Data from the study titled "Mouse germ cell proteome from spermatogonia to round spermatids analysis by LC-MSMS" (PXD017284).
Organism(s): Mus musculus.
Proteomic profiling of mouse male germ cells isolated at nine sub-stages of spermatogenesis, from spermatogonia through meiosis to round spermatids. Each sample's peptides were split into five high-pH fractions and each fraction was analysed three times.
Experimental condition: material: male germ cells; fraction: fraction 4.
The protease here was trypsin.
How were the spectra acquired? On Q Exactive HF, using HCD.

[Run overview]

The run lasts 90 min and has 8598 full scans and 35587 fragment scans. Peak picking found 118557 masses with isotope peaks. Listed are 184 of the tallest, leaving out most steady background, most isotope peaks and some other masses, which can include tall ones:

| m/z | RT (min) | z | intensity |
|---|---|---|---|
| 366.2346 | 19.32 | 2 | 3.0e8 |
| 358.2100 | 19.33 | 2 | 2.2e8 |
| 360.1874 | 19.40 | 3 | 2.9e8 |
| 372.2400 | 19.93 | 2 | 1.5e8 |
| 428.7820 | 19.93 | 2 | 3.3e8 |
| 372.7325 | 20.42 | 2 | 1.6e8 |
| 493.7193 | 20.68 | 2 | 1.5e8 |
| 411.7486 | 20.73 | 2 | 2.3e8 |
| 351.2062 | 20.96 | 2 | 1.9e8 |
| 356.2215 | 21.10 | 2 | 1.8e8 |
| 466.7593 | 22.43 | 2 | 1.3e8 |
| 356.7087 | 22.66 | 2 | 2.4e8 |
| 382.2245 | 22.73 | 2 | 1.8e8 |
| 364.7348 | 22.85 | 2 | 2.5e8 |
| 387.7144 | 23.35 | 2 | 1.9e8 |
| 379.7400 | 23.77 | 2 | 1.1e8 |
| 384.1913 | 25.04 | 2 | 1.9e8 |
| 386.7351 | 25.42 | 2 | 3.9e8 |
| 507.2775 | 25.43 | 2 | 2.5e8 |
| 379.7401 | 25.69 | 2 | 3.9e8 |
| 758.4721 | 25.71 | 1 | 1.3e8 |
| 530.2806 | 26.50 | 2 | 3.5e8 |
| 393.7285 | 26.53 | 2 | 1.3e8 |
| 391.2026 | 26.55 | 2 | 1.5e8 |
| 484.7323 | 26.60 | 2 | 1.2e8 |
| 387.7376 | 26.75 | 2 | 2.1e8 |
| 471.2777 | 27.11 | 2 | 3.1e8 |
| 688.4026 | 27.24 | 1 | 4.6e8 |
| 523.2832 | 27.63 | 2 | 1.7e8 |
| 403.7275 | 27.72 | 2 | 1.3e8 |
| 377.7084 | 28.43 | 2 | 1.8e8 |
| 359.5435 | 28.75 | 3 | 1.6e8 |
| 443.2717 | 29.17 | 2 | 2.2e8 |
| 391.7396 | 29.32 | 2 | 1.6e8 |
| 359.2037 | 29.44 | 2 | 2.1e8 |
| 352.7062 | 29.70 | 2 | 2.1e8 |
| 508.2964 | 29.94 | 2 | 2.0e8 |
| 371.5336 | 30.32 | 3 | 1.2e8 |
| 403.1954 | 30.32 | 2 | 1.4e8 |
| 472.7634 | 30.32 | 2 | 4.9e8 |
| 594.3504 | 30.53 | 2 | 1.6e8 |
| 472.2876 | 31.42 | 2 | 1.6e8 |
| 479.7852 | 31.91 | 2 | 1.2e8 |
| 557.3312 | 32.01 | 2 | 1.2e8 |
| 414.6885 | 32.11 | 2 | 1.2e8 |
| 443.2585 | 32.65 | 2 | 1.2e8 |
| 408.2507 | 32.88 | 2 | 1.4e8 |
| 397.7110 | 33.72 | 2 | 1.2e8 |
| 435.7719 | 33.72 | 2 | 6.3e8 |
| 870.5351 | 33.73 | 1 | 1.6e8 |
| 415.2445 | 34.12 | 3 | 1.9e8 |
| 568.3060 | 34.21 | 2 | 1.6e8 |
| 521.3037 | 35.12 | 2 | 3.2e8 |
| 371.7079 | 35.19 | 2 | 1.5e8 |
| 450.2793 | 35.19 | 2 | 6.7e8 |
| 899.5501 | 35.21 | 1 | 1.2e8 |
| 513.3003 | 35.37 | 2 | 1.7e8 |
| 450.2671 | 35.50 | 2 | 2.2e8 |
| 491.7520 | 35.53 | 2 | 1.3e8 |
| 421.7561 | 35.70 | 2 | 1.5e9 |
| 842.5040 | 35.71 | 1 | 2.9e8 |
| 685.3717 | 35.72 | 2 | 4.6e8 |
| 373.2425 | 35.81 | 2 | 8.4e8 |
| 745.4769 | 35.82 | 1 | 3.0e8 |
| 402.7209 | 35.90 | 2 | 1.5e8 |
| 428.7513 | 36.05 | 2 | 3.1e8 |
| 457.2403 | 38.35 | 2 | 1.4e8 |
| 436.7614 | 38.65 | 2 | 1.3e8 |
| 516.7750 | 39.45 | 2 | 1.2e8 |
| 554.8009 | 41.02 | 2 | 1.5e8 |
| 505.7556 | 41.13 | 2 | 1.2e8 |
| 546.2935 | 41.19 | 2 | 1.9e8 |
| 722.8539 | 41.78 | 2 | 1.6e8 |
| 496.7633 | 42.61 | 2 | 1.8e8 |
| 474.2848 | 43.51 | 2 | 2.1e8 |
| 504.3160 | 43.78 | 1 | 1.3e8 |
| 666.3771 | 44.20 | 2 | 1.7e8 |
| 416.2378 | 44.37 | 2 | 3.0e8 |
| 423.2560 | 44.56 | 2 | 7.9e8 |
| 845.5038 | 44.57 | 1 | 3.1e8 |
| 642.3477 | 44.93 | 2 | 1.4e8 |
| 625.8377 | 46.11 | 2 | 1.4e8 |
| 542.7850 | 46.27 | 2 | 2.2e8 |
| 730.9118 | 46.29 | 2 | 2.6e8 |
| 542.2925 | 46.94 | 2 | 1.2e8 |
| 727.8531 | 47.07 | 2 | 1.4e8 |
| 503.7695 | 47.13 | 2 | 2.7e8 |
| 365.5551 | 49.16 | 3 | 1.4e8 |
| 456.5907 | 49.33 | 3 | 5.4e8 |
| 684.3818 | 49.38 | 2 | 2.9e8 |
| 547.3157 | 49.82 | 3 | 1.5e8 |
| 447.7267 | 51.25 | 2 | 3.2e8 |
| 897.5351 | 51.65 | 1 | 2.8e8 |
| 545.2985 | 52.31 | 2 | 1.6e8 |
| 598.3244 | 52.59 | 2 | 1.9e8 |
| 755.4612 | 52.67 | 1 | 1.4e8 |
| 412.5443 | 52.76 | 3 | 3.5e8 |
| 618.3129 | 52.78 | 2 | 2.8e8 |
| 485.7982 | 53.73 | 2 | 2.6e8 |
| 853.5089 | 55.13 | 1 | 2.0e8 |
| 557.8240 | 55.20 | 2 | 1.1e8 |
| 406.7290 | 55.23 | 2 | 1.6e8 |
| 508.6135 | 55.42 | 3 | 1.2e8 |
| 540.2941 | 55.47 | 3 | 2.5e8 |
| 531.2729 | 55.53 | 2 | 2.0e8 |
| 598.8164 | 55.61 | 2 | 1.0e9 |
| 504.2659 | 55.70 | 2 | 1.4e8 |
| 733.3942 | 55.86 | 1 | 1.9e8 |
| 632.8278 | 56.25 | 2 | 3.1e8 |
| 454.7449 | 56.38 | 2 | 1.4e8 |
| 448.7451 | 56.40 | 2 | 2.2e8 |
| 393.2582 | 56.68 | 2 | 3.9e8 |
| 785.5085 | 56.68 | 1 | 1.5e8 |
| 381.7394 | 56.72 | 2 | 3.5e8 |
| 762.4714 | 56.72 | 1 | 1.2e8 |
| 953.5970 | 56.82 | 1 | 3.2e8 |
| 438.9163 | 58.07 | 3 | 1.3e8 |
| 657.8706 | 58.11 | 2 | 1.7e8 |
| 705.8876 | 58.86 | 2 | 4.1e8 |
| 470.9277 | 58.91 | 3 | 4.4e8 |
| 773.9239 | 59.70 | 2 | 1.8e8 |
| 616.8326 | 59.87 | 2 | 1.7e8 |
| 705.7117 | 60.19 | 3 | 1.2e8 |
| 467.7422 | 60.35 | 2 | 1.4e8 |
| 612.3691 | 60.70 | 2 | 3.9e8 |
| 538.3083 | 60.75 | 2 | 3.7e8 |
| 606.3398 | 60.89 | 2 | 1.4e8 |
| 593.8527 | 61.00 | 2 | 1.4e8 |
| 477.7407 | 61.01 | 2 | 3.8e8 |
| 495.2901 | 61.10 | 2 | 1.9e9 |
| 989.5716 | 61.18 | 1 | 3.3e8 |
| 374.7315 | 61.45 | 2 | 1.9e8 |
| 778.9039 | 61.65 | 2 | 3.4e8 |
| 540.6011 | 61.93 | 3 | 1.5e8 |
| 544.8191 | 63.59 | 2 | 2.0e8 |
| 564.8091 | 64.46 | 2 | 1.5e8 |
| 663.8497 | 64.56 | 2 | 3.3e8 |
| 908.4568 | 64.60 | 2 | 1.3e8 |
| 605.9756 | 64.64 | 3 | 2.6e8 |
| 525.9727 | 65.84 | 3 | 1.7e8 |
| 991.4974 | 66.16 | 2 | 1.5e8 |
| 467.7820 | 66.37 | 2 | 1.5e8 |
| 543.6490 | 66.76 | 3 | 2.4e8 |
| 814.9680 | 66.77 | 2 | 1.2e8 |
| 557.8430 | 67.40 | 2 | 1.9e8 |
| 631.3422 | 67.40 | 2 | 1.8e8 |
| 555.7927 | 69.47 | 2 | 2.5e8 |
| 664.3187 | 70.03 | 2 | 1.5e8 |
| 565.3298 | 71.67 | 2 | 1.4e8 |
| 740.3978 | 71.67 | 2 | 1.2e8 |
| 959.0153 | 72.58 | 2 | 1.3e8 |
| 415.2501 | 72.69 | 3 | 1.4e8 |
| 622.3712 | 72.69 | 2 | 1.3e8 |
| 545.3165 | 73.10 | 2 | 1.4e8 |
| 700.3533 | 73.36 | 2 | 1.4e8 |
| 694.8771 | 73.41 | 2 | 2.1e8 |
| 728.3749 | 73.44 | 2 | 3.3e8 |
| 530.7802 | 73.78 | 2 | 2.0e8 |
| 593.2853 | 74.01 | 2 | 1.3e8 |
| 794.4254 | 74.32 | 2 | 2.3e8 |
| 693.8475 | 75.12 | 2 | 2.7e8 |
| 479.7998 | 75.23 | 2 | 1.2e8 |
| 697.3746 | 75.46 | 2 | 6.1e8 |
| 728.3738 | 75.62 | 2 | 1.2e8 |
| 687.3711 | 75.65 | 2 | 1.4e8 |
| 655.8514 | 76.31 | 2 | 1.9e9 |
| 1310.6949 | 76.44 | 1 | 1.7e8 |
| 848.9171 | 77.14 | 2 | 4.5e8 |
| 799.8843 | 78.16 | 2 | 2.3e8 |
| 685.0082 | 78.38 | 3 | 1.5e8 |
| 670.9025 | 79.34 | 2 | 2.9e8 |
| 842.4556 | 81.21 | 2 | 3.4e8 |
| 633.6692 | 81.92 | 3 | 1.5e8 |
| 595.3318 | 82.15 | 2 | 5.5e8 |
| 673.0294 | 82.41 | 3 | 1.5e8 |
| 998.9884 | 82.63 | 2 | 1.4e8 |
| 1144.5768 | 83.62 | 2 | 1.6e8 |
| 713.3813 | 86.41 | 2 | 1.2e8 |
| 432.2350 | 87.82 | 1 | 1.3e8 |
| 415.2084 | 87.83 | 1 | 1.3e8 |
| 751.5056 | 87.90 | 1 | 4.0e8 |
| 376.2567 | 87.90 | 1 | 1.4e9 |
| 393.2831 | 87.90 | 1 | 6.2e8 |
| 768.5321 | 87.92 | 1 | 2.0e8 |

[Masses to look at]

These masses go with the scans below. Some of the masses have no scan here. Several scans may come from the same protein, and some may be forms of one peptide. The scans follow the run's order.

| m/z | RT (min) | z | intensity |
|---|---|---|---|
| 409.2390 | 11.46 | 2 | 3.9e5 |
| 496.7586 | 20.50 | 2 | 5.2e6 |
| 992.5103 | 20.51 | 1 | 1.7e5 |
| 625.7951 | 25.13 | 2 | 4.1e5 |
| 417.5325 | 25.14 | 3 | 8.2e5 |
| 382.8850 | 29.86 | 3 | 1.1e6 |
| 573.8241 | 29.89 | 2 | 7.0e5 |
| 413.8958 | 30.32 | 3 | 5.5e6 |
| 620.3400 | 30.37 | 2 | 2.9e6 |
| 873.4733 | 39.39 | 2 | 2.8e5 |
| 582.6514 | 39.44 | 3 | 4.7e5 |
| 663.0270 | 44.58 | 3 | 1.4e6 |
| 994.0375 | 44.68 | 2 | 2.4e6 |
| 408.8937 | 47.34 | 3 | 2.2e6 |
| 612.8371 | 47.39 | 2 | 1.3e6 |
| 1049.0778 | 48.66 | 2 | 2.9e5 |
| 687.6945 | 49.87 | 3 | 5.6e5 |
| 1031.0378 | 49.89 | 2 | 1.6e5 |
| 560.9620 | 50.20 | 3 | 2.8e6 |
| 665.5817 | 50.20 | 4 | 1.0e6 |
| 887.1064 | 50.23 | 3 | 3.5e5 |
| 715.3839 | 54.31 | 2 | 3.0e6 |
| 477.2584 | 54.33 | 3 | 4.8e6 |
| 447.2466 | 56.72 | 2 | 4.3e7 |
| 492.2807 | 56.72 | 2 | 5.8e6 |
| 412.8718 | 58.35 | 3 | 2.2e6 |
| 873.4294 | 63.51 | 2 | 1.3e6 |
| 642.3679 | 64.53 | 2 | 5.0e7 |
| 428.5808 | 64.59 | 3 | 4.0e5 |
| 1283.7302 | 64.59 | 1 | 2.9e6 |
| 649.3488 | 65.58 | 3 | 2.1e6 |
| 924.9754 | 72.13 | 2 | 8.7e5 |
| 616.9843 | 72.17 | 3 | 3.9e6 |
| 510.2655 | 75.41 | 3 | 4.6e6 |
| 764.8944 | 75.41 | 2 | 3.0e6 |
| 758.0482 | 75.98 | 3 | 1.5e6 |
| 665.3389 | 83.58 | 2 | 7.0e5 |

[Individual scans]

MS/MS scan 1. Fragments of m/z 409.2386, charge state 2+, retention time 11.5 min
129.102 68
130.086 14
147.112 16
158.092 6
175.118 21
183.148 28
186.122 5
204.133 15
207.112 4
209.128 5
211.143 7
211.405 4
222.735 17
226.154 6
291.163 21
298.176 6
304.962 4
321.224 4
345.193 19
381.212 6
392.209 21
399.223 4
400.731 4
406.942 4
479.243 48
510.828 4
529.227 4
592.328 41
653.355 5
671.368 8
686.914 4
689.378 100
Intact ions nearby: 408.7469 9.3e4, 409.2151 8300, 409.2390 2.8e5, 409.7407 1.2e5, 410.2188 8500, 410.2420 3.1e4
Leading candidate: KPLSTSGK
Certainty: 99%
Ion assignments:
- 147.11: y1
- 204.13: y2
- 291.16: y3
- 392.21: y4
- 479.24: y5
- 592.33: y6
- 689.38: y7
- 345.19: y7^2+
- 226.15: b2
- 671.37: b7
- 129.10: y1-H2O
- 130.09: y1-NH3
- 186.12: y2-H2O
- 209.13: b2-NH3
- 321.22: b3-H2O
- 653.36: b7-H2O
- 400.73: precursor-NH3^2+
- 183.15: PL-CO internal
- 211.14: PL internal
- 298.18: PLS internal
- 399.22: PLST internal

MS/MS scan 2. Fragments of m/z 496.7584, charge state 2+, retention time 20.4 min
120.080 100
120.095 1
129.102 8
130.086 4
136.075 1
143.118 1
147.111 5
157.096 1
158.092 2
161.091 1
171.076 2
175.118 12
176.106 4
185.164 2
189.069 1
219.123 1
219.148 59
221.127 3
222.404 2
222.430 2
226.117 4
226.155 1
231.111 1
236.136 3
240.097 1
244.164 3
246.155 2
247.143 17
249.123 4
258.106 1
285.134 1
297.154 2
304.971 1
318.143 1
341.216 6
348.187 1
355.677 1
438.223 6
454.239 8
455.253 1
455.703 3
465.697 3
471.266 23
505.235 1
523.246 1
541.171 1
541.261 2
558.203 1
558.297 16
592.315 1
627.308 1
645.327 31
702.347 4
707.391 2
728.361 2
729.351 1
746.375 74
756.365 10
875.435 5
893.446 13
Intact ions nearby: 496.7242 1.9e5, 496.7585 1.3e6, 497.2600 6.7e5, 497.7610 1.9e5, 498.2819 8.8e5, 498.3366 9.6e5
Leading candidate: VFTSSPQAR
Certainty: 99%
Ion assignments:
- 175.12: y1
- 246.16: y2
- 471.27: y4
- 236.14: y4^2+
- 558.30: y5
- 645.33: y6
- 746.38: y7
- 893.45: y8
- 247.14: b2
- 348.19: b3
- 158.09: y1-NH3
- 454.24: y4-NH3
- 728.36: y7-H2O
- 875.44: y8-H2O
- 438.22: y8-H2O^2+
- 729.35: b7-H2O
- 219.15: a2
- 221.13: FT-CO internal
- 226.12: PQ internal
- 231.11: FT-H2O internal
- 249.12: FT internal
- 297.15: PQA internal
- 120.08: Imm-F

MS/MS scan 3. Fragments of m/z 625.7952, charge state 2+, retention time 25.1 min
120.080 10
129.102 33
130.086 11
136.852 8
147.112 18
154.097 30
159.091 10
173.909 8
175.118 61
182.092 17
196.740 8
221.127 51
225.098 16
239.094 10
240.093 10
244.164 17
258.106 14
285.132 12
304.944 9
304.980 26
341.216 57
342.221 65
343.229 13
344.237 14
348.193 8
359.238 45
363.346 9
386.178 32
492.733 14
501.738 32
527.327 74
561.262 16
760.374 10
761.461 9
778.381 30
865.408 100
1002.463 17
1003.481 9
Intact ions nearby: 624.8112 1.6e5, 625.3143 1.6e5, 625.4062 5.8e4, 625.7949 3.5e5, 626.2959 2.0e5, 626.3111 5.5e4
Leading candidate: TFHSTNTTWR
Certainty: 90%
Ion assignments:
- 175.12: y1
- 778.38: y6
- 865.41: y7
- 1002.46: y8
- 501.74: y8^2+
- 386.18: b3
- 760.37: y6-H2O
- 492.73: y8-H2O^2+
- 221.13: a2
- 120.08: Imm-F
- 159.09: Imm-W

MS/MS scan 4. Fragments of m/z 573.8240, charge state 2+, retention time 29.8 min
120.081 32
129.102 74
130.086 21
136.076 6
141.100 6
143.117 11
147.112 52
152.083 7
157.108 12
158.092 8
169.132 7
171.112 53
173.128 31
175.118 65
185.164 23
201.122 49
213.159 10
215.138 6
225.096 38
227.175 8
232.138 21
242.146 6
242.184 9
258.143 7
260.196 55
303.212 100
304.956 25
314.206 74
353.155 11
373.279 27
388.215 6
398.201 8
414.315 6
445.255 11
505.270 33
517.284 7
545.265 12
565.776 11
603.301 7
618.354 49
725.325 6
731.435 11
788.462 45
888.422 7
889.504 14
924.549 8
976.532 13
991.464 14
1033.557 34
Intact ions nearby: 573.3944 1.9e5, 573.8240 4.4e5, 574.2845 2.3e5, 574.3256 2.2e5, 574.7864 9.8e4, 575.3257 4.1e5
Leading candidate: IGSTGLLSDKR
Certainty: 99%
Ion assignments:
- 175.12: y1
- 303.21: y2
- 505.27: y4
- 618.35: y5
- 731.44: y6
- 788.46: y7
- 889.50: y8
- 445.26: y8^2+
- 976.53: y9
- 1033.56: y10
- 517.28: y10^2+
- 171.11: b2
- 258.14: b3
- 157.11: y1-H2O
- 158.09: y1-NH3
- 398.20: b5-H2O
- 143.12: a2
- 173.13: LS-CO internal
- 201.12: LS internal
- 227.18: LL internal
- 314.21: LLS internal

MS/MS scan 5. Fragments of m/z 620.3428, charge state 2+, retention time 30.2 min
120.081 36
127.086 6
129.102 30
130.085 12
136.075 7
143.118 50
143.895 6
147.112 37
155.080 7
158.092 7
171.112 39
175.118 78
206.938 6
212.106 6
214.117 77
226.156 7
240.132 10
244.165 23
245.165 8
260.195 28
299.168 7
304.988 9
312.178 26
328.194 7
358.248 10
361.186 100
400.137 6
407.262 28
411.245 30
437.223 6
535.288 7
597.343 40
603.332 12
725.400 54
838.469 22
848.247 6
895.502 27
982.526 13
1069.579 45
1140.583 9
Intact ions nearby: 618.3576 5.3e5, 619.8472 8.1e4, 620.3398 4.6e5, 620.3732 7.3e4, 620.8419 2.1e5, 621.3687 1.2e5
Leading candidate: VASSGLQSVVHR
Certainty: 99%
Ion assignments:
- 175.12: y1
- 312.18: y2
- 411.25: y3
- 597.34: y5
- 725.40: y6
- 895.50: y8
- 982.53: y9
- 1069.58: y10
- 535.29: y10^2+
- 171.11: b2
- 158.09: y1-NH3
- 240.13: b3-H2O
- 143.12: a2
- 299.17: GLQ internal

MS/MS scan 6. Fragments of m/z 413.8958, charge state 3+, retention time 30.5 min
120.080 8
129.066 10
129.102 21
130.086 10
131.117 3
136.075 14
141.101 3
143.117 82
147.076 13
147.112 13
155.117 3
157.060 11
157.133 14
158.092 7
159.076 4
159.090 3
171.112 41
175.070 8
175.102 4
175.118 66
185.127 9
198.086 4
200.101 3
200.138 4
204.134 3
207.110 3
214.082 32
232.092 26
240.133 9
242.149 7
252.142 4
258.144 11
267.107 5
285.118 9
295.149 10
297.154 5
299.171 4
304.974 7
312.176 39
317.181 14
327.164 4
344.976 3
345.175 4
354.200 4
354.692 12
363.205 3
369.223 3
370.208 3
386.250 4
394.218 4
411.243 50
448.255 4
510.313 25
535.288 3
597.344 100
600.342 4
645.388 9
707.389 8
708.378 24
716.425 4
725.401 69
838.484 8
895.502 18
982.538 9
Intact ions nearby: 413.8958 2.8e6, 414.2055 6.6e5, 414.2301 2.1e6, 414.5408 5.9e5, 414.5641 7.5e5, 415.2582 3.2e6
Same neutral mass as scan 5, at another charge and at about the same time. Recurring here: that scan's y1, y2, y3, y5, y6, y8, y9 and y10^2+.
Leading candidate: VASSGLQSVVHR
Certainty: 99%
Ion assignments:
- 175.12: y1
- 312.18: y2
- 411.24: y3
- 510.31: y4
- 597.34: y5
- 725.40: y6
- 363.21: y6^2+
- 838.48: y7
- 895.50: y8
- 448.26: y8^2+
- 982.54: y9
- 535.29: y10^2+
- 171.11: b2
- 258.14: b3
- 345.18: b4
- 158.09: y1-NH3
- 295.15: y2-NH3
- 394.22: y3-NH3
- 707.39: y6-H2O
- 708.38: y6-NH3
- 354.20: y6-H2O^2+
- 354.69: y6-NH3^2+
- 240.13: b3-H2O
- 327.16: b4-H2O
- 143.12: a2
- 317.18: a4
- 147.08: SS-CO internal
- 157.06: SS-H2O internal
- 159.08: AS internal
- 175.07: SS internal
- 214.08: SSG-H2O internal
- 232.09: SSG internal
- 242.15: LQ internal
- 299.17: GLQ internal

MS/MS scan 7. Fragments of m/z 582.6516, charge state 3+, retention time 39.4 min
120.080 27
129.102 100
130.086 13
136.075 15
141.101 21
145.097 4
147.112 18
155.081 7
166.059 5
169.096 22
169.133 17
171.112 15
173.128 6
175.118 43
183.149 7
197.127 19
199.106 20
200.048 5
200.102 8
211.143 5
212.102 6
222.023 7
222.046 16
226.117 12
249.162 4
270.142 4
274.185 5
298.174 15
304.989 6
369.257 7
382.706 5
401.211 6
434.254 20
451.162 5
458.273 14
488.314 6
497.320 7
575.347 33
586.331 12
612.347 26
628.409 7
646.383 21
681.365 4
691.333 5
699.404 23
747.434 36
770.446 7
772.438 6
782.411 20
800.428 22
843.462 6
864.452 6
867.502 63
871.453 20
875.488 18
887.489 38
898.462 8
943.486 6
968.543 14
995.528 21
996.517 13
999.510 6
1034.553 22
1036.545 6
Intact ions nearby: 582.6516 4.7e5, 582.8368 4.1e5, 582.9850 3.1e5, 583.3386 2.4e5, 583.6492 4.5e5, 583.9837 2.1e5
Leading candidate: RVLQDSTAQTASTLVR
Certainty: 99%
Ion assignments:
- 175.12: y1
- 274.19: y2
- 488.31: y4
- 575.35: y5
- 646.38: y6
- 747.43: y7
- 875.49: y8
- 369.26: b3
- 497.32: b4
- 249.16: b4^2+
- 612.35: b5
- 800.43: b7
- 871.45: b8
- 999.51: b9
- 120.08: b2-NH3^2+
- 681.37: b6-H2O
- 782.41: b7-H2O
- 843.46: a8

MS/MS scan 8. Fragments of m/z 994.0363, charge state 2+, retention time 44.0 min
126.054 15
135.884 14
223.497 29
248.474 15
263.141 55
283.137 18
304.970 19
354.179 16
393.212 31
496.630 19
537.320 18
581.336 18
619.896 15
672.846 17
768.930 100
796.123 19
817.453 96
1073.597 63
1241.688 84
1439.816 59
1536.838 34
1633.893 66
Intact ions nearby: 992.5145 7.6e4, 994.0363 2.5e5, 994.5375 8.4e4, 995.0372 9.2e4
Leading candidate: GGPAAPPPTPAPPPAPVAAPTR
Certainty: 90%
Ion assignments:
- 1073.60: y11
- 1241.69: y13
- 1439.82: y15
- 1536.84: y16
- 768.93: y16^2+
- 1633.89: y17
- 817.45: y17^2+
- 283.14: b4
- 354.18: b5
- 393.21: PPPT internal

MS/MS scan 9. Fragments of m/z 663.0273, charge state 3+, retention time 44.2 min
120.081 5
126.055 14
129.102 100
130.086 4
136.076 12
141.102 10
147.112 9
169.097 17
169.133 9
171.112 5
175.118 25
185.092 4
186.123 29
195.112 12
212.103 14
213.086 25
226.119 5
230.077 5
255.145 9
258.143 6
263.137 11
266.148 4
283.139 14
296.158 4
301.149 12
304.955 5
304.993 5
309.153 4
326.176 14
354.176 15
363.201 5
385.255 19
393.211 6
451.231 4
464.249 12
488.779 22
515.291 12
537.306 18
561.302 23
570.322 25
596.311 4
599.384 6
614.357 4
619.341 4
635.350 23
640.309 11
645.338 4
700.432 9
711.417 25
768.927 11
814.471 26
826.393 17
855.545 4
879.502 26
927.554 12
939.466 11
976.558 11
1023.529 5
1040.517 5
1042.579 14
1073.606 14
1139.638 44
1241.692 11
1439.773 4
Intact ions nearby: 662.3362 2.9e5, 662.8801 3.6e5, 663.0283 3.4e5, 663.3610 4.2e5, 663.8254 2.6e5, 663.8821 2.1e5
The same neutral mass as scan 8, at another charge and at about the same time. Shared peaks include scan 8's b4, b5, y11, y13 and y16^2+.
Leading candidate: GGPAAPPPTPAPPPAPVAAPTR
Certainty: 99%
Ion assignments:
- 175.12: y1
- 515.29: y5
- 614.36: y6
- 711.42: y7
- 879.50: y9
- 976.56: y10
- 488.78: y10^2+
- 1073.61: y11
- 537.31: y11^2+
- 1241.69: y13
- 1439.77: y15
- 768.93: y16^2+
- 212.10: b3
- 283.14: b4
- 354.18: b5
- 451.23: b6
- 645.34: b8
- 255.15: a4
- 226.12: GPA internal
- 266.15: APP internal
- 296.16: PPT internal
- 363.20: APPP internal
- 393.21: PPPT internal
- 464.25: PPTPA internal
- 561.30: PPPTPA internal

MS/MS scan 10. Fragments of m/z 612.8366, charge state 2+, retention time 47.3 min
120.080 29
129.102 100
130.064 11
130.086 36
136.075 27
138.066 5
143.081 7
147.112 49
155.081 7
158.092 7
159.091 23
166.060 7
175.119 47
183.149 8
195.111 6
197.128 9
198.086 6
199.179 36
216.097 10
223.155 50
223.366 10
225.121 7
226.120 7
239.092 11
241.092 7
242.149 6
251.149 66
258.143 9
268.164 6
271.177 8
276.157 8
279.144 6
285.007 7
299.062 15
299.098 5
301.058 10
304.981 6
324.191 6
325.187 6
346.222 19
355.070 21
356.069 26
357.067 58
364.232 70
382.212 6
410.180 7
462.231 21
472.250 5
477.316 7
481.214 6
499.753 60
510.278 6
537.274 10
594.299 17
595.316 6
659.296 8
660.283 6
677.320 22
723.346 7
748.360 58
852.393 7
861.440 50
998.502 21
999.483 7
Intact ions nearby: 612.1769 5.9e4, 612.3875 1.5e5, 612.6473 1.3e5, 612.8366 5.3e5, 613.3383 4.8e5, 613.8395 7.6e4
Leading candidate: LIHLASQWEK
Certainty: 99%
Ion assignments:
- 147.11: y1
- 276.16: y2
- 462.23: y3
- 677.32: y5
- 748.36: y6
- 861.44: y7
- 998.50: y8
- 499.75: y8^2+
- 364.23: b3
- 477.32: b4
- 129.10: y1-H2O
- 130.09: y1-NH3
- 258.14: y2-H2O
- 346.22: b3-H2O
- 199.18: a2
- 198.09: SQ-H2O internal
- 216.10: SQ internal
- 223.16: IH-CO internal
- 251.15: IH internal
- 159.09: Imm-W

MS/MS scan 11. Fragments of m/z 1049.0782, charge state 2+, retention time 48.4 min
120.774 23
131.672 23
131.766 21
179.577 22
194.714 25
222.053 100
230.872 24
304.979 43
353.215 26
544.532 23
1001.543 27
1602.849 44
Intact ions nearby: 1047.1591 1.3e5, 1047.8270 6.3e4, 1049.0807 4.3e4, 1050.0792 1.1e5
Leading candidate: AAPLAAPPPAPAAPPAAAPPAGPR
Certainty: 60%
Ion assignments:
- 1001.54: y11
- 1602.85: y18
- 353.22: b4

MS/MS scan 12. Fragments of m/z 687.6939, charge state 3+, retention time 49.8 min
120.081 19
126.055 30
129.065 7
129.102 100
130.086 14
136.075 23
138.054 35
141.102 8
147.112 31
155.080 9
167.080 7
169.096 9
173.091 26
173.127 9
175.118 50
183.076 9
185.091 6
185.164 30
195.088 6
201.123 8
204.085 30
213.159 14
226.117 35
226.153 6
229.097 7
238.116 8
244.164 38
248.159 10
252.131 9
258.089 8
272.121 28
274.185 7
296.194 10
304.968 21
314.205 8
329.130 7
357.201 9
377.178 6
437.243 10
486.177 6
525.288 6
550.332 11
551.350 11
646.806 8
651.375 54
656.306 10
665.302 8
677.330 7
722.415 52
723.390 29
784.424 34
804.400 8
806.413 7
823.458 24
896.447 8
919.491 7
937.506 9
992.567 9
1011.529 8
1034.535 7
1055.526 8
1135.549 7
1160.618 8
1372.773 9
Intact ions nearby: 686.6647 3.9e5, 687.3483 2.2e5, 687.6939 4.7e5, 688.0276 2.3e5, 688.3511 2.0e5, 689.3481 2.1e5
Leading candidate: EAALKPMPATNNTATLYVR
Certainty: 99%
Ion assignments:
- 175.12: y1
- 274.19: y2
- 437.24: y3
- 550.33: y4
- 651.38: y5
- 722.42: y6
- 823.46: y7
- 937.51: y8
- 272.12: b3
- 919.49: y8-H2O
- 1034.54: y9-NH3
- 1135.55: y10-NH3
- 183.08: b2-H2O
- 723.39: b7-H2O
- 804.40: b16-NH3^2+
- 173.09: a2
- 136.08: Imm-Y

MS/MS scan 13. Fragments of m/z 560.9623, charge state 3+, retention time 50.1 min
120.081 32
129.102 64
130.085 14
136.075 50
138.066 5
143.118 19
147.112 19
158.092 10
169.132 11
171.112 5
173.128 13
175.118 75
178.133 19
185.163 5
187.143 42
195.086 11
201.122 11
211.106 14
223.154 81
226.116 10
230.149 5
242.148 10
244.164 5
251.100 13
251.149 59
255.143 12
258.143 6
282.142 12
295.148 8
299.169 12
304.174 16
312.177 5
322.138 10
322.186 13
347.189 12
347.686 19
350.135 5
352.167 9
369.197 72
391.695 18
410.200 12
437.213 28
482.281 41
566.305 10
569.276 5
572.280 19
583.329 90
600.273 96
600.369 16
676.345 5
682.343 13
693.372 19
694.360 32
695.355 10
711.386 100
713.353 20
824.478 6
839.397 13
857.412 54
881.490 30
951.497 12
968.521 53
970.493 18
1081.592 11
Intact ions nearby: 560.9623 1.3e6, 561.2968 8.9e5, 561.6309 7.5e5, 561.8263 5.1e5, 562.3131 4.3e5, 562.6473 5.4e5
Leading candidate: HIAN[+0.9840]YISGIQTIGHR
Certainty: 99%
Ion assignments:
- 175.12: y1
- 312.18: y2
- 369.20: y3
- 482.28: y4
- 583.33: y5
- 711.39: y6
- 881.49: y8
- 968.52: y9
- 251.15: b2
- 322.19: b3
- 437.21: b4
- 600.27: b5
- 713.35: b6
- 857.41: b8
- 970.49: b9
- 158.09: y1-NH3
- 295.15: y2-NH3
- 352.17: y3-NH3
- 566.31: y5-NH3
- 693.37: y6-H2O
- 694.36: y6-NH3
- 347.19: y6-H2O^2+
- 347.69: y6-NH3^2+
- 951.50: y9-NH3
- 304.17: b3-H2O
- 391.70: b7-H2O^2+
- 839.40: b8-H2O
- 676.35: b13-H2O^2+
- 223.15: a2
- 572.28: a5
- 143.12: GI-CO internal
- 171.11: GI internal
- 173.13: IS-CO internal
- 195.09: GH internal
- 201.12: IS internal
- 242.15: IQ internal
- 258.14: ISG internal
- 299.17: GIQ internal
- 350.14: AN[+0.9840]Y internal
- 136.08: Imm-Y

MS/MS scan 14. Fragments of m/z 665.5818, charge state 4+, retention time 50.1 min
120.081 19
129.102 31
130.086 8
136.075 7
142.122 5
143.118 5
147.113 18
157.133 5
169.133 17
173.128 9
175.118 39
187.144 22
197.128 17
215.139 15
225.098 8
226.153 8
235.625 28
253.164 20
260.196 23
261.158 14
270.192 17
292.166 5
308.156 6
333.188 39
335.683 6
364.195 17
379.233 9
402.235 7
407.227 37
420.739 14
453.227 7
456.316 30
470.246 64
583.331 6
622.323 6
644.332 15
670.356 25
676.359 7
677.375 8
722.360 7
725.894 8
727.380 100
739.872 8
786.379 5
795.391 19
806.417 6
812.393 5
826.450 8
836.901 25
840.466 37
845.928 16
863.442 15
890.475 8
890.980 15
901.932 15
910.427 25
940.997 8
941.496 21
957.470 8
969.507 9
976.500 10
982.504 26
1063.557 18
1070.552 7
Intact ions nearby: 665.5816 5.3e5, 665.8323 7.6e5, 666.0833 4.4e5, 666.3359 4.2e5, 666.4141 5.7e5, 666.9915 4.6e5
Leading candidate: LRPYFEGLSHSSSQTEIGSIHSAR
Certainty: 99%
Ion assignments:
- 175.12: y1
- 333.19: y3
- 470.25: y4
- 235.63: y4^2+
- 583.33: y5
- 292.17: y5^2+
- 670.36: y6
- 335.68: y6^2+
- 727.38: y7
- 364.20: y7^2+
- 840.47: y8
- 420.74: y8^2+
- 969.51: y9
- 1070.55: y10
- 270.19: b2
- 677.38: b5
- 806.42: b6
- 863.44: b7
- 1063.56: b9
- 644.33: b11^2+
- 795.39: b14^2+
- 910.43: b16^2+
- 453.23: y4-NH3
- 253.16: b2-NH3
- 722.36: b13-H2O^2+
- 786.38: b14-H2O^2+
- 836.90: b15-H2O^2+
- 901.93: b16-NH3^2+
- 225.10: SH internal
- 120.08: Imm-F
- 136.08: Imm-Y

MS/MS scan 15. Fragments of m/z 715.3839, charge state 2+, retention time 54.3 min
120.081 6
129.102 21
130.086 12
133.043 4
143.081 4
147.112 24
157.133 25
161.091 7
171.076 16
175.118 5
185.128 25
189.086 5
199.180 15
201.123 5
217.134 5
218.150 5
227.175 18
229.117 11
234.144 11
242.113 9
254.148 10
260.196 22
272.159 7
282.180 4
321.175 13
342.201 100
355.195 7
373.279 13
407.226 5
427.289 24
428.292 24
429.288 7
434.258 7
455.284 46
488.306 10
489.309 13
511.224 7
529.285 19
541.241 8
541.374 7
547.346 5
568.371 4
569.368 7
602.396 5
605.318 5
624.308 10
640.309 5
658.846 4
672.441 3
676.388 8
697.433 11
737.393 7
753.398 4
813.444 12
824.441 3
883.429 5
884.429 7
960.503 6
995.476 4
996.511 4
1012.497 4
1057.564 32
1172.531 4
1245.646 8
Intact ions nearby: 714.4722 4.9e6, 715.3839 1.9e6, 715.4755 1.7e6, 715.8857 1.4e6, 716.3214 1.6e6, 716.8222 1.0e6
Leading candidate: LASTPFHEILSSK
Certainty: 99%
Ion assignments:
- 147.11: y1
- 234.14: y2
- 321.18: y3
- 434.26: y4
- 547.35: y5
- 676.39: y6
- 813.44: y7
- 407.23: y7^2+
- 960.50: y8
- 1057.56: y9
- 529.29: y9^2+
- 1245.65: y11
- 658.85: y12^2+
- 185.13: b2
- 272.16: b3
- 883.43: b8
- 996.51: b9
- 129.10: y1-H2O
- 130.09: y1-NH3
- 254.15: b3-H2O
- 355.20: b4-H2O
- 157.13: a2
- 511.22: PFHE internal
- 624.31: PFHEI internal
- 737.39: PFHEIL internal
- 120.08: Imm-F
Probably mixed in: STAC[+57.0215]QMLVC[+57.0215]YAK, 2+, precursor 716.32. Ions: b2 189.09, y2 218.15, y4 541.24, y5 640.31, y6 753.40, y7 884.43, y8 1012.50

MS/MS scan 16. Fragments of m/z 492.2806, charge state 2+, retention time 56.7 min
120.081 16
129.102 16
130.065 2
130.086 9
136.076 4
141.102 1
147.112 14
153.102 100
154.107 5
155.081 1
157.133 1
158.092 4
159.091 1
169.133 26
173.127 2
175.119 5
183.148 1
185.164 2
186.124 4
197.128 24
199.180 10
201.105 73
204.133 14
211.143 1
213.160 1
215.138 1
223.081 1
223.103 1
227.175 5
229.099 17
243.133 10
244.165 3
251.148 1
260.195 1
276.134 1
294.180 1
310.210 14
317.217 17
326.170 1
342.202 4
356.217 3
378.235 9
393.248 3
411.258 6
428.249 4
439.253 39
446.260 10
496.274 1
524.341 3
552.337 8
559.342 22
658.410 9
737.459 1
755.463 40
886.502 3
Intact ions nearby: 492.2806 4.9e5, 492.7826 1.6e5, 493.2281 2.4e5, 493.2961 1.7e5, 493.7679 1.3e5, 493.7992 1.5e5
Leading candidate: PMPVLEIGK
Certainty: 99%
Ion assignments:
- 147.11: y1
- 204.13: y2
- 317.22: y3
- 446.26: y4
- 559.34: y5
- 658.41: y6
- 755.46: y7
- 378.24: y7^2+
- 886.50: y8
- 229.10: b2
- 129.10: y1-H2O
- 130.09: y1-NH3
- 186.12: y2-H2O
- 428.25: y4-H2O
- 737.46: y7-H2O
- 201.11: a2
- 169.13: PV-CO internal
- 185.16: VL-CO internal
- 197.13: PV internal
- 213.16: VL internal
- 215.14: LE-CO internal
- 243.13: LE internal
- 310.21: PVL internal
- 342.20: VLE internal
- 356.22: LEI internal
- 439.25: PVLE internal
- 552.34: PVLEI internal

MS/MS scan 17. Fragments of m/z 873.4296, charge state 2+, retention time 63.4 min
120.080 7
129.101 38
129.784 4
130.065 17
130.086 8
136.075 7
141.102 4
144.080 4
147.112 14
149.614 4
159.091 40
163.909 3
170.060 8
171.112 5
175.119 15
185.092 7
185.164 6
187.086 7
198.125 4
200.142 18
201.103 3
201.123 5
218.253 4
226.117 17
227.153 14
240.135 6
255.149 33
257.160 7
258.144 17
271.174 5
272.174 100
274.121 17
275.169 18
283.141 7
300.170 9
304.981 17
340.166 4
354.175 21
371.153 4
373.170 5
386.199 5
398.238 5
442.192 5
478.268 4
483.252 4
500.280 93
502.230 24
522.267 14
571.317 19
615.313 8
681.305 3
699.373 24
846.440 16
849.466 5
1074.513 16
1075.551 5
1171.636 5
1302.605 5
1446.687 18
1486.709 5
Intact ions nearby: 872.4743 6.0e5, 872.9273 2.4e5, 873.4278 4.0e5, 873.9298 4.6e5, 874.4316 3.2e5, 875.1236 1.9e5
Leading candidate: WIGSDLNNFGAAPQQK
Certainty: 99%
Ion assignments:
- 147.11: y1
- 275.17: y2
- 500.28: y4
- 571.32: y5
- 699.37: y7
- 846.44: y8
- 1074.51: y10
- 1446.69: y14
- 300.17: b2
- 129.10: y1-H2O
- 130.09: y1-NH3
- 257.16: y2-H2O
- 258.14: y2-NH3
- 386.20: y3-NH3
- 483.25: y4-NH3
- 272.17: a2
- 171.11: IG internal
- 226.12: PQ internal
- 240.14: AAP internal
- 354.18: PQQ internal
- 373.17: IGSD internal
- 120.08: Imm-F
- 159.09: Imm-W

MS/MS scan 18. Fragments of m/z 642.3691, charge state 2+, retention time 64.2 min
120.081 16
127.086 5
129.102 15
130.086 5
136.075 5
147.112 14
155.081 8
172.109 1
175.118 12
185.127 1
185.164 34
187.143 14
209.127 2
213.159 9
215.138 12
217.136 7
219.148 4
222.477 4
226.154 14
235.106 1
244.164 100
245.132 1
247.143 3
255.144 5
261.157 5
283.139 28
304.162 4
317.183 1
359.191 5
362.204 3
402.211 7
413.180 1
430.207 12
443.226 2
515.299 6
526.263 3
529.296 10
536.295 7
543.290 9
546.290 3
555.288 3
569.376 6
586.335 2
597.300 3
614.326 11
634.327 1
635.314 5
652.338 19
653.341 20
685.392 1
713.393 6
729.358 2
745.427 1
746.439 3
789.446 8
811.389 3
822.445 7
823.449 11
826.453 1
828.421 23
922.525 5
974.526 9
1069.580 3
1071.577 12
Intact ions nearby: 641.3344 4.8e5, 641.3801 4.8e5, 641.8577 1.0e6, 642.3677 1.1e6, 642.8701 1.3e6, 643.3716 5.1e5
Leading candidate: IVPGQFLAVDPK
Certainty: 99%
Ion assignments:
- 147.11: y1
- 244.16: y2
- 359.19: y3
- 529.30: y5
- 789.45: y7
- 974.53: y9
- 1071.58: y10
- 536.30: y10^2+
- 213.16: b2
- 129.10: y1-H2O
- 130.09: y1-NH3
- 226.15: y2-H2O
- 185.16: a2
- 127.09: PG-CO internal
- 155.08: PG internal
- 185.13: LA internal
- 261.16: FL internal
- 283.14: PGQ internal
- 430.21: PGQF internal
- 543.29: PGQFL internal
- 614.33: PGQFLA internal
- 120.08: Imm-F

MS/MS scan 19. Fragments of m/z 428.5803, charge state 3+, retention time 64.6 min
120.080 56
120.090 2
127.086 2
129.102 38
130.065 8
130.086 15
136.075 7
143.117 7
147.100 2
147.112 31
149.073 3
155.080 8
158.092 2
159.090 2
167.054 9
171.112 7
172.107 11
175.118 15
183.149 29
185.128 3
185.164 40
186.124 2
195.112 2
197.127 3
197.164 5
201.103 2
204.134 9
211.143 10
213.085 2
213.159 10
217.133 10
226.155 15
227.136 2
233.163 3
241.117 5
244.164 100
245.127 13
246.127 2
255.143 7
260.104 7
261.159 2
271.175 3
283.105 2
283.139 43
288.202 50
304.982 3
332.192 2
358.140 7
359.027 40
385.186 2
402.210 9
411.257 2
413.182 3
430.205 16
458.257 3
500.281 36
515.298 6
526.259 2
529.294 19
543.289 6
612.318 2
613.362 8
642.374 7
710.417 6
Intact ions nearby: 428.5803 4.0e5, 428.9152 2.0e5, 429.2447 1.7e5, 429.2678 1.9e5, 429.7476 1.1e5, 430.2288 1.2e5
Same neutral mass as scan 18, in a different charge state and at about the same time. The peaks in common include that scan's b2, y1, y2 and y5.
Leading candidate: IVPGQFLAVDPK
Certainty: 98%
Ion assignments:
- 147.11: y1
- 244.16: y2
- 458.26: y4
- 529.29: y5
- 213.16: b2
- 129.10: y1-H2O
- 130.09: y1-NH3
- 226.16: y2-H2O
- 227.14: y2-NH3
- 185.16: a2
- 283.14: PGQ internal
- 332.19: FLA internal
- 430.21: PGQF internal
- 543.29: PGQFL internal
- 120.08: Imm-F

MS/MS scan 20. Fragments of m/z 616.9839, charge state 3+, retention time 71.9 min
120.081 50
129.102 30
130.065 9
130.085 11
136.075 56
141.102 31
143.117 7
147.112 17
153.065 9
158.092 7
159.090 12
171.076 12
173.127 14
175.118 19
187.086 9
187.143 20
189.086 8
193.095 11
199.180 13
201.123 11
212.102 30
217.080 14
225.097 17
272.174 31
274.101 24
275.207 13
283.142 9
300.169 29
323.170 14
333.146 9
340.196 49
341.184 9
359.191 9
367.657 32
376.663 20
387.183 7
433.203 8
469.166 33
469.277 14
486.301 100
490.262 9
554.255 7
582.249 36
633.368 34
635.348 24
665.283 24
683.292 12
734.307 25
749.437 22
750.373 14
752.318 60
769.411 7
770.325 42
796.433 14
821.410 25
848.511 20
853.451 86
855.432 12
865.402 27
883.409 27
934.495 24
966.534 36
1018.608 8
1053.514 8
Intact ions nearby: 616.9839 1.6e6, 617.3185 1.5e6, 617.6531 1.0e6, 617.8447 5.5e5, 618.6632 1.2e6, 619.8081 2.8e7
Leading candidate: HSDELTSLLGYFPNKK
Certainty: 99%
Ion assignments:
- 147.11: y1
- 275.21: y2
- 486.30: y4
- 633.37: y5
- 796.43: y6
- 853.45: y7
- 966.53: y8
- 225.10: b2
- 469.17: b4
- 582.25: b5
- 683.29: b6
- 770.33: b7
- 883.41: b8
- 1053.51: b10
- 129.10: y1-H2O
- 130.09: y1-NH3
- 469.28: y4-NH3
- 665.28: b6-H2O
- 333.15: b6-H2O^2+
- 752.32: b7-H2O
- 376.66: b7-H2O^2+
- 865.40: b8-H2O
- 433.20: b8-H2O^2+
- 554.26: a5
- 171.08: TS-H2O internal
- 173.13: SL-CO internal
- 189.09: TS internal
- 201.12: SL internal
- 212.10: PN internal
- 340.20: PNK internal
- 120.08: Imm-F
- 136.08: Imm-Y

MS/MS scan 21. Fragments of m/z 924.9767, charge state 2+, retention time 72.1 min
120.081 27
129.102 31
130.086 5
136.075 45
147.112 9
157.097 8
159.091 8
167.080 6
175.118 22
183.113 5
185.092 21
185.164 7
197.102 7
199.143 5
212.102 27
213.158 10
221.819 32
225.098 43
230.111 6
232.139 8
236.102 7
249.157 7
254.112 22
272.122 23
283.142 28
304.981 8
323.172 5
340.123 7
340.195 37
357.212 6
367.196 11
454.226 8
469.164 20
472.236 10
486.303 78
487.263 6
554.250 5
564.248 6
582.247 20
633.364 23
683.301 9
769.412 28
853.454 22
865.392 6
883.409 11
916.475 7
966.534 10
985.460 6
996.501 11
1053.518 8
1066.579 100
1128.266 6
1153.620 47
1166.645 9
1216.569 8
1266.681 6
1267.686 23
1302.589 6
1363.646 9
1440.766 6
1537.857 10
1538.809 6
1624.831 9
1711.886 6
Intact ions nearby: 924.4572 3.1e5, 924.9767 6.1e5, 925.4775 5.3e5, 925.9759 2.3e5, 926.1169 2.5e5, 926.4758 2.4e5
The same neutral mass as scan 20, at another charge and at about the same time. Shared peaks include scan 20's b6, b8, b10, y1, y4, y5, y7 and y8.
Leading candidate: HSDELTSLLGYFPNKK
Certainty: 99%
Ion assignments:
- 147.11: y1
- 486.30: y4
- 633.36: y5
- 853.45: y7
- 966.53: y8
- 1166.65: y10
- 1267.69: y11
- 1624.83: y14
- 1711.89: y15
- 225.10: b2
- 340.12: b3
- 469.16: b4
- 582.25: b5
- 683.30: b6
- 883.41: b8
- 996.50: b9
- 1053.52: b10
- 1216.57: b11
- 1363.65: b12
- 129.10: y1-H2O
- 130.09: y1-NH3
- 564.25: b5-H2O
- 865.39: b8-H2O
- 197.10: a2
- 554.25: a5
- 916.48: precursor-NH3^2+
- 212.10: PN internal
- 340.20: PNK internal
- 487.26: FPNK internal
- 120.08: Imm-F
- 136.08: Imm-Y

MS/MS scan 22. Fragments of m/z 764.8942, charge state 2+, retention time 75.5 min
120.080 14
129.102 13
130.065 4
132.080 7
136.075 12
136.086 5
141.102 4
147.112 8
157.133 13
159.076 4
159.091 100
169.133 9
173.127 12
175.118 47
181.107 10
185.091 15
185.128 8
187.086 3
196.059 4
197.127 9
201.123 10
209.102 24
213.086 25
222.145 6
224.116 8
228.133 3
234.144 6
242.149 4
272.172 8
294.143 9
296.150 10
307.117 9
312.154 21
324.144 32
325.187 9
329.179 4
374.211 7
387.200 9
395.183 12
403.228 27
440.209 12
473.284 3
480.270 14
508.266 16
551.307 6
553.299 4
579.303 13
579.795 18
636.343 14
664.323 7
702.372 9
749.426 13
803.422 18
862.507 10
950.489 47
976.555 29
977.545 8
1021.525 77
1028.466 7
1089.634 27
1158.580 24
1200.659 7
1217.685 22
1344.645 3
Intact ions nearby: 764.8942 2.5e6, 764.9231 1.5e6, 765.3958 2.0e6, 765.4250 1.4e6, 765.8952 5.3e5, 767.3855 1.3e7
Leading candidate: AIWHAFTALDLDR
Certainty: 99%
Ion assignments:
- 175.12: y1
- 403.23: y3
- 702.37: y6
- 803.42: y7
- 950.49: y8
- 1021.53: y9
- 1158.58: y10
- 579.80: y10^2+
- 185.13: b2
- 508.27: b4
- 579.30: b5
- 664.32: y11-NH3^2+
- 157.13: a2
- 480.27: a4
- 551.31: a5
- 181.11: HA-CO internal
- 209.10: HA internal
- 296.15: WH-CO internal
- 324.14: WH internal
- 395.18: WHA internal
- 120.08: Imm-F
- 159.09: Imm-W
Probably mixed in: DPVQLNLLYVQAR, 2+, precursor 764.92. Ions: b2 213.09, b3 312.15, y3 374.21, b4 440.21, b5 553.30, y5 636.34, y6 749.43, y7 862.51, y8 976.56, y9 1089.63, y10 1217.69

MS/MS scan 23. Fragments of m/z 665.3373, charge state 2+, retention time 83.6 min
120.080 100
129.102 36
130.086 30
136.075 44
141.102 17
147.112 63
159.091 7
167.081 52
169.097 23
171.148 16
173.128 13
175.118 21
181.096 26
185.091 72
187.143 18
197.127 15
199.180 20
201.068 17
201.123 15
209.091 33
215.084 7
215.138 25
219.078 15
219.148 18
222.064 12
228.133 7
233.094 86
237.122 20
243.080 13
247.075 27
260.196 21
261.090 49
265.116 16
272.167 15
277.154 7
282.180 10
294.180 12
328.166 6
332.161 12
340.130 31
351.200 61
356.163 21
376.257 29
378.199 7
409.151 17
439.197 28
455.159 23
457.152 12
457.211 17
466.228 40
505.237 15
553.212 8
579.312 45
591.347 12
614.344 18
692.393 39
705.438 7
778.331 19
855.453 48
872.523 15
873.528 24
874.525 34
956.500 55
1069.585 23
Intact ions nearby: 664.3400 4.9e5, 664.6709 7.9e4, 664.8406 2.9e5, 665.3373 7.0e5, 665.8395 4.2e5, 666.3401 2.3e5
Leading candidate: EMLTYLLDGFK
Certainty: 99%
Ion assignments:
- 147.11: y1
- 294.18: y2
- 351.20: y3
- 466.23: y4
- 579.31: y5
- 692.39: y6
- 855.45: y7
- 956.50: y8
- 1069.59: y9
- 261.09: b2
- 129.10: y1-H2O
- 130.09: y1-NH3
- 277.15: y2-NH3
- 243.08: b2-H2O
- 356.16: b3-H2O
- 457.21: b4-H2O
- 233.09: a2
- 187.14: LT-CO internal
- 197.13: LT-H2O internal
- 215.14: LT internal
- 237.12: TY-CO internal
- 265.12: TY internal
- 378.20: LTY internal
- 120.08: Imm-F
- 136.08: Imm-Y

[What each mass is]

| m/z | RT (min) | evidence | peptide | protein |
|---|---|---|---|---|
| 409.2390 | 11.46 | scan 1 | KPLSTSGK | Brd3 |
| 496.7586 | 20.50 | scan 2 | VFTSSPQAR | Polr1g |
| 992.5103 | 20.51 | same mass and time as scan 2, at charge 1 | VFTSSPQAR | Polr1g |
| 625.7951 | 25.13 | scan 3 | TFHSTNTTWR | Lyst |
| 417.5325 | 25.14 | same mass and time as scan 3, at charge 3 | TFHSTNTTWR | Lyst |
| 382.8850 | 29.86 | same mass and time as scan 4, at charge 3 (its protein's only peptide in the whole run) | IGSTGLLSDKR | Slc39a11 (rests on one peptide) |
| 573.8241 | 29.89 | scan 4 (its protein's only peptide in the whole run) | IGSTGLLSDKR | Slc39a11 (rests on one peptide) |
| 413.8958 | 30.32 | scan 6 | VASSGLQSVVHR | Csnk1d |
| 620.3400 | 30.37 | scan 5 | VASSGLQSVVHR | Csnk1d |
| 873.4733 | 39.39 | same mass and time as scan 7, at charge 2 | RVLQDSTAQTASTLVR | Hjurp |
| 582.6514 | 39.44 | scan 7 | RVLQDSTAQTASTLVR | Hjurp |
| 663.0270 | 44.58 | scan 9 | GGPAAPPPTPAPPPAPVAAPTR | Samd1 |
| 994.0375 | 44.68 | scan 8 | GGPAAPPPTPAPPPAPVAAPTR | Samd1 |
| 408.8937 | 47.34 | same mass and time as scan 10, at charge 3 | LIHLASQWEK | Ccdc22 |
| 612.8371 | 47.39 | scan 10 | LIHLASQWEK | Ccdc22 |
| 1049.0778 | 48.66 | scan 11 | AAPLAAPPPAPAAPPAAAPPAGPR (uncertain) | Samd1, if the peptide is right |
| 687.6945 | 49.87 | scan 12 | EAALKPMPATNNTATLYVR | Plekhg4 |
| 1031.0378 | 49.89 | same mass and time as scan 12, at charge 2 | EAALKPMPATNNTATLYVR | Plekhg4 |
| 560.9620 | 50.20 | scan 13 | HIAN[+0.9840]YISGIQTIGHR | Sf3b3 |
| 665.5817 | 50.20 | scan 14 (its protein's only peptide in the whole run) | LRPYFEGLSHSSSQTEIGSIHSAR | Pacs2 (rests on one peptide) |
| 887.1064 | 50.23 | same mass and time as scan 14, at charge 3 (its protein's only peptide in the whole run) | LRPYFEGLSHSSSQTEIGSIHSAR | Pacs2 (rests on one peptide) |
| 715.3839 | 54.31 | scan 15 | LASTPFHEILSSK | Bub1b |
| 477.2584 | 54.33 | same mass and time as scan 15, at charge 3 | LASTPFHEILSSK | Bub1b |
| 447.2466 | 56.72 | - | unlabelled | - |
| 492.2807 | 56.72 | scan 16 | PMPVLEIGK | Bub1b |
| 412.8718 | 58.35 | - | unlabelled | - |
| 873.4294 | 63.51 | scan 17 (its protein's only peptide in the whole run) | WIGSDLNNFGAAPQQK | E2f6 (rests on one peptide) |
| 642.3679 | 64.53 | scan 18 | IVPGQFLAVDPK | Sf3b3 |
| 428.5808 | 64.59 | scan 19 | IVPGQFLAVDPK | Sf3b3 |
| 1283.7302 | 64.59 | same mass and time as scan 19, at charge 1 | IVPGQFLAVDPK | Sf3b3 |
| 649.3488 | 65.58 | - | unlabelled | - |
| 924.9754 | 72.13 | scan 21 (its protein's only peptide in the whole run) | HSDELTSLLGYFPNKK | Rad50 (rests on one peptide) |
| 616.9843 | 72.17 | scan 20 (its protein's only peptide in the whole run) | HSDELTSLLGYFPNKK | Rad50 (rests on one peptide) |
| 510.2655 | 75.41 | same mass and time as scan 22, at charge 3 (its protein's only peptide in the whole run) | AIWHAFTALDLDR | Swap70 (rests on one peptide) |
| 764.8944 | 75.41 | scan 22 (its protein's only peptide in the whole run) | AIWHAFTALDLDR | Swap70 (rests on one peptide) |
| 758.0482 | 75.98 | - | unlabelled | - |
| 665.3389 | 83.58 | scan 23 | EMLTYLLDGFK | Lyst |

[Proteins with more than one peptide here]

- Scans 3 and 23: 2 peptides of Lysosomal-trafficking regulator (Lyst, P97412). These scans cover residues 2691-2701 and 3258-3267 of its 3788 residues.
- Scans 13, 18 and 19: 2 peptides of Splicing factor 3B subunit 3 (Sf3b3, Q921M3). These scans cover residues 115-126 and 985-999 of its 1217 residues.
- Scans 15 and 16: 2 peptides of Mitotic checkpoint serine/threonine-protein kinase BUB1 beta (Bub1b, Q9Z1S0). These scans cover residues 610-622 and 738-746 of its 1052 residues.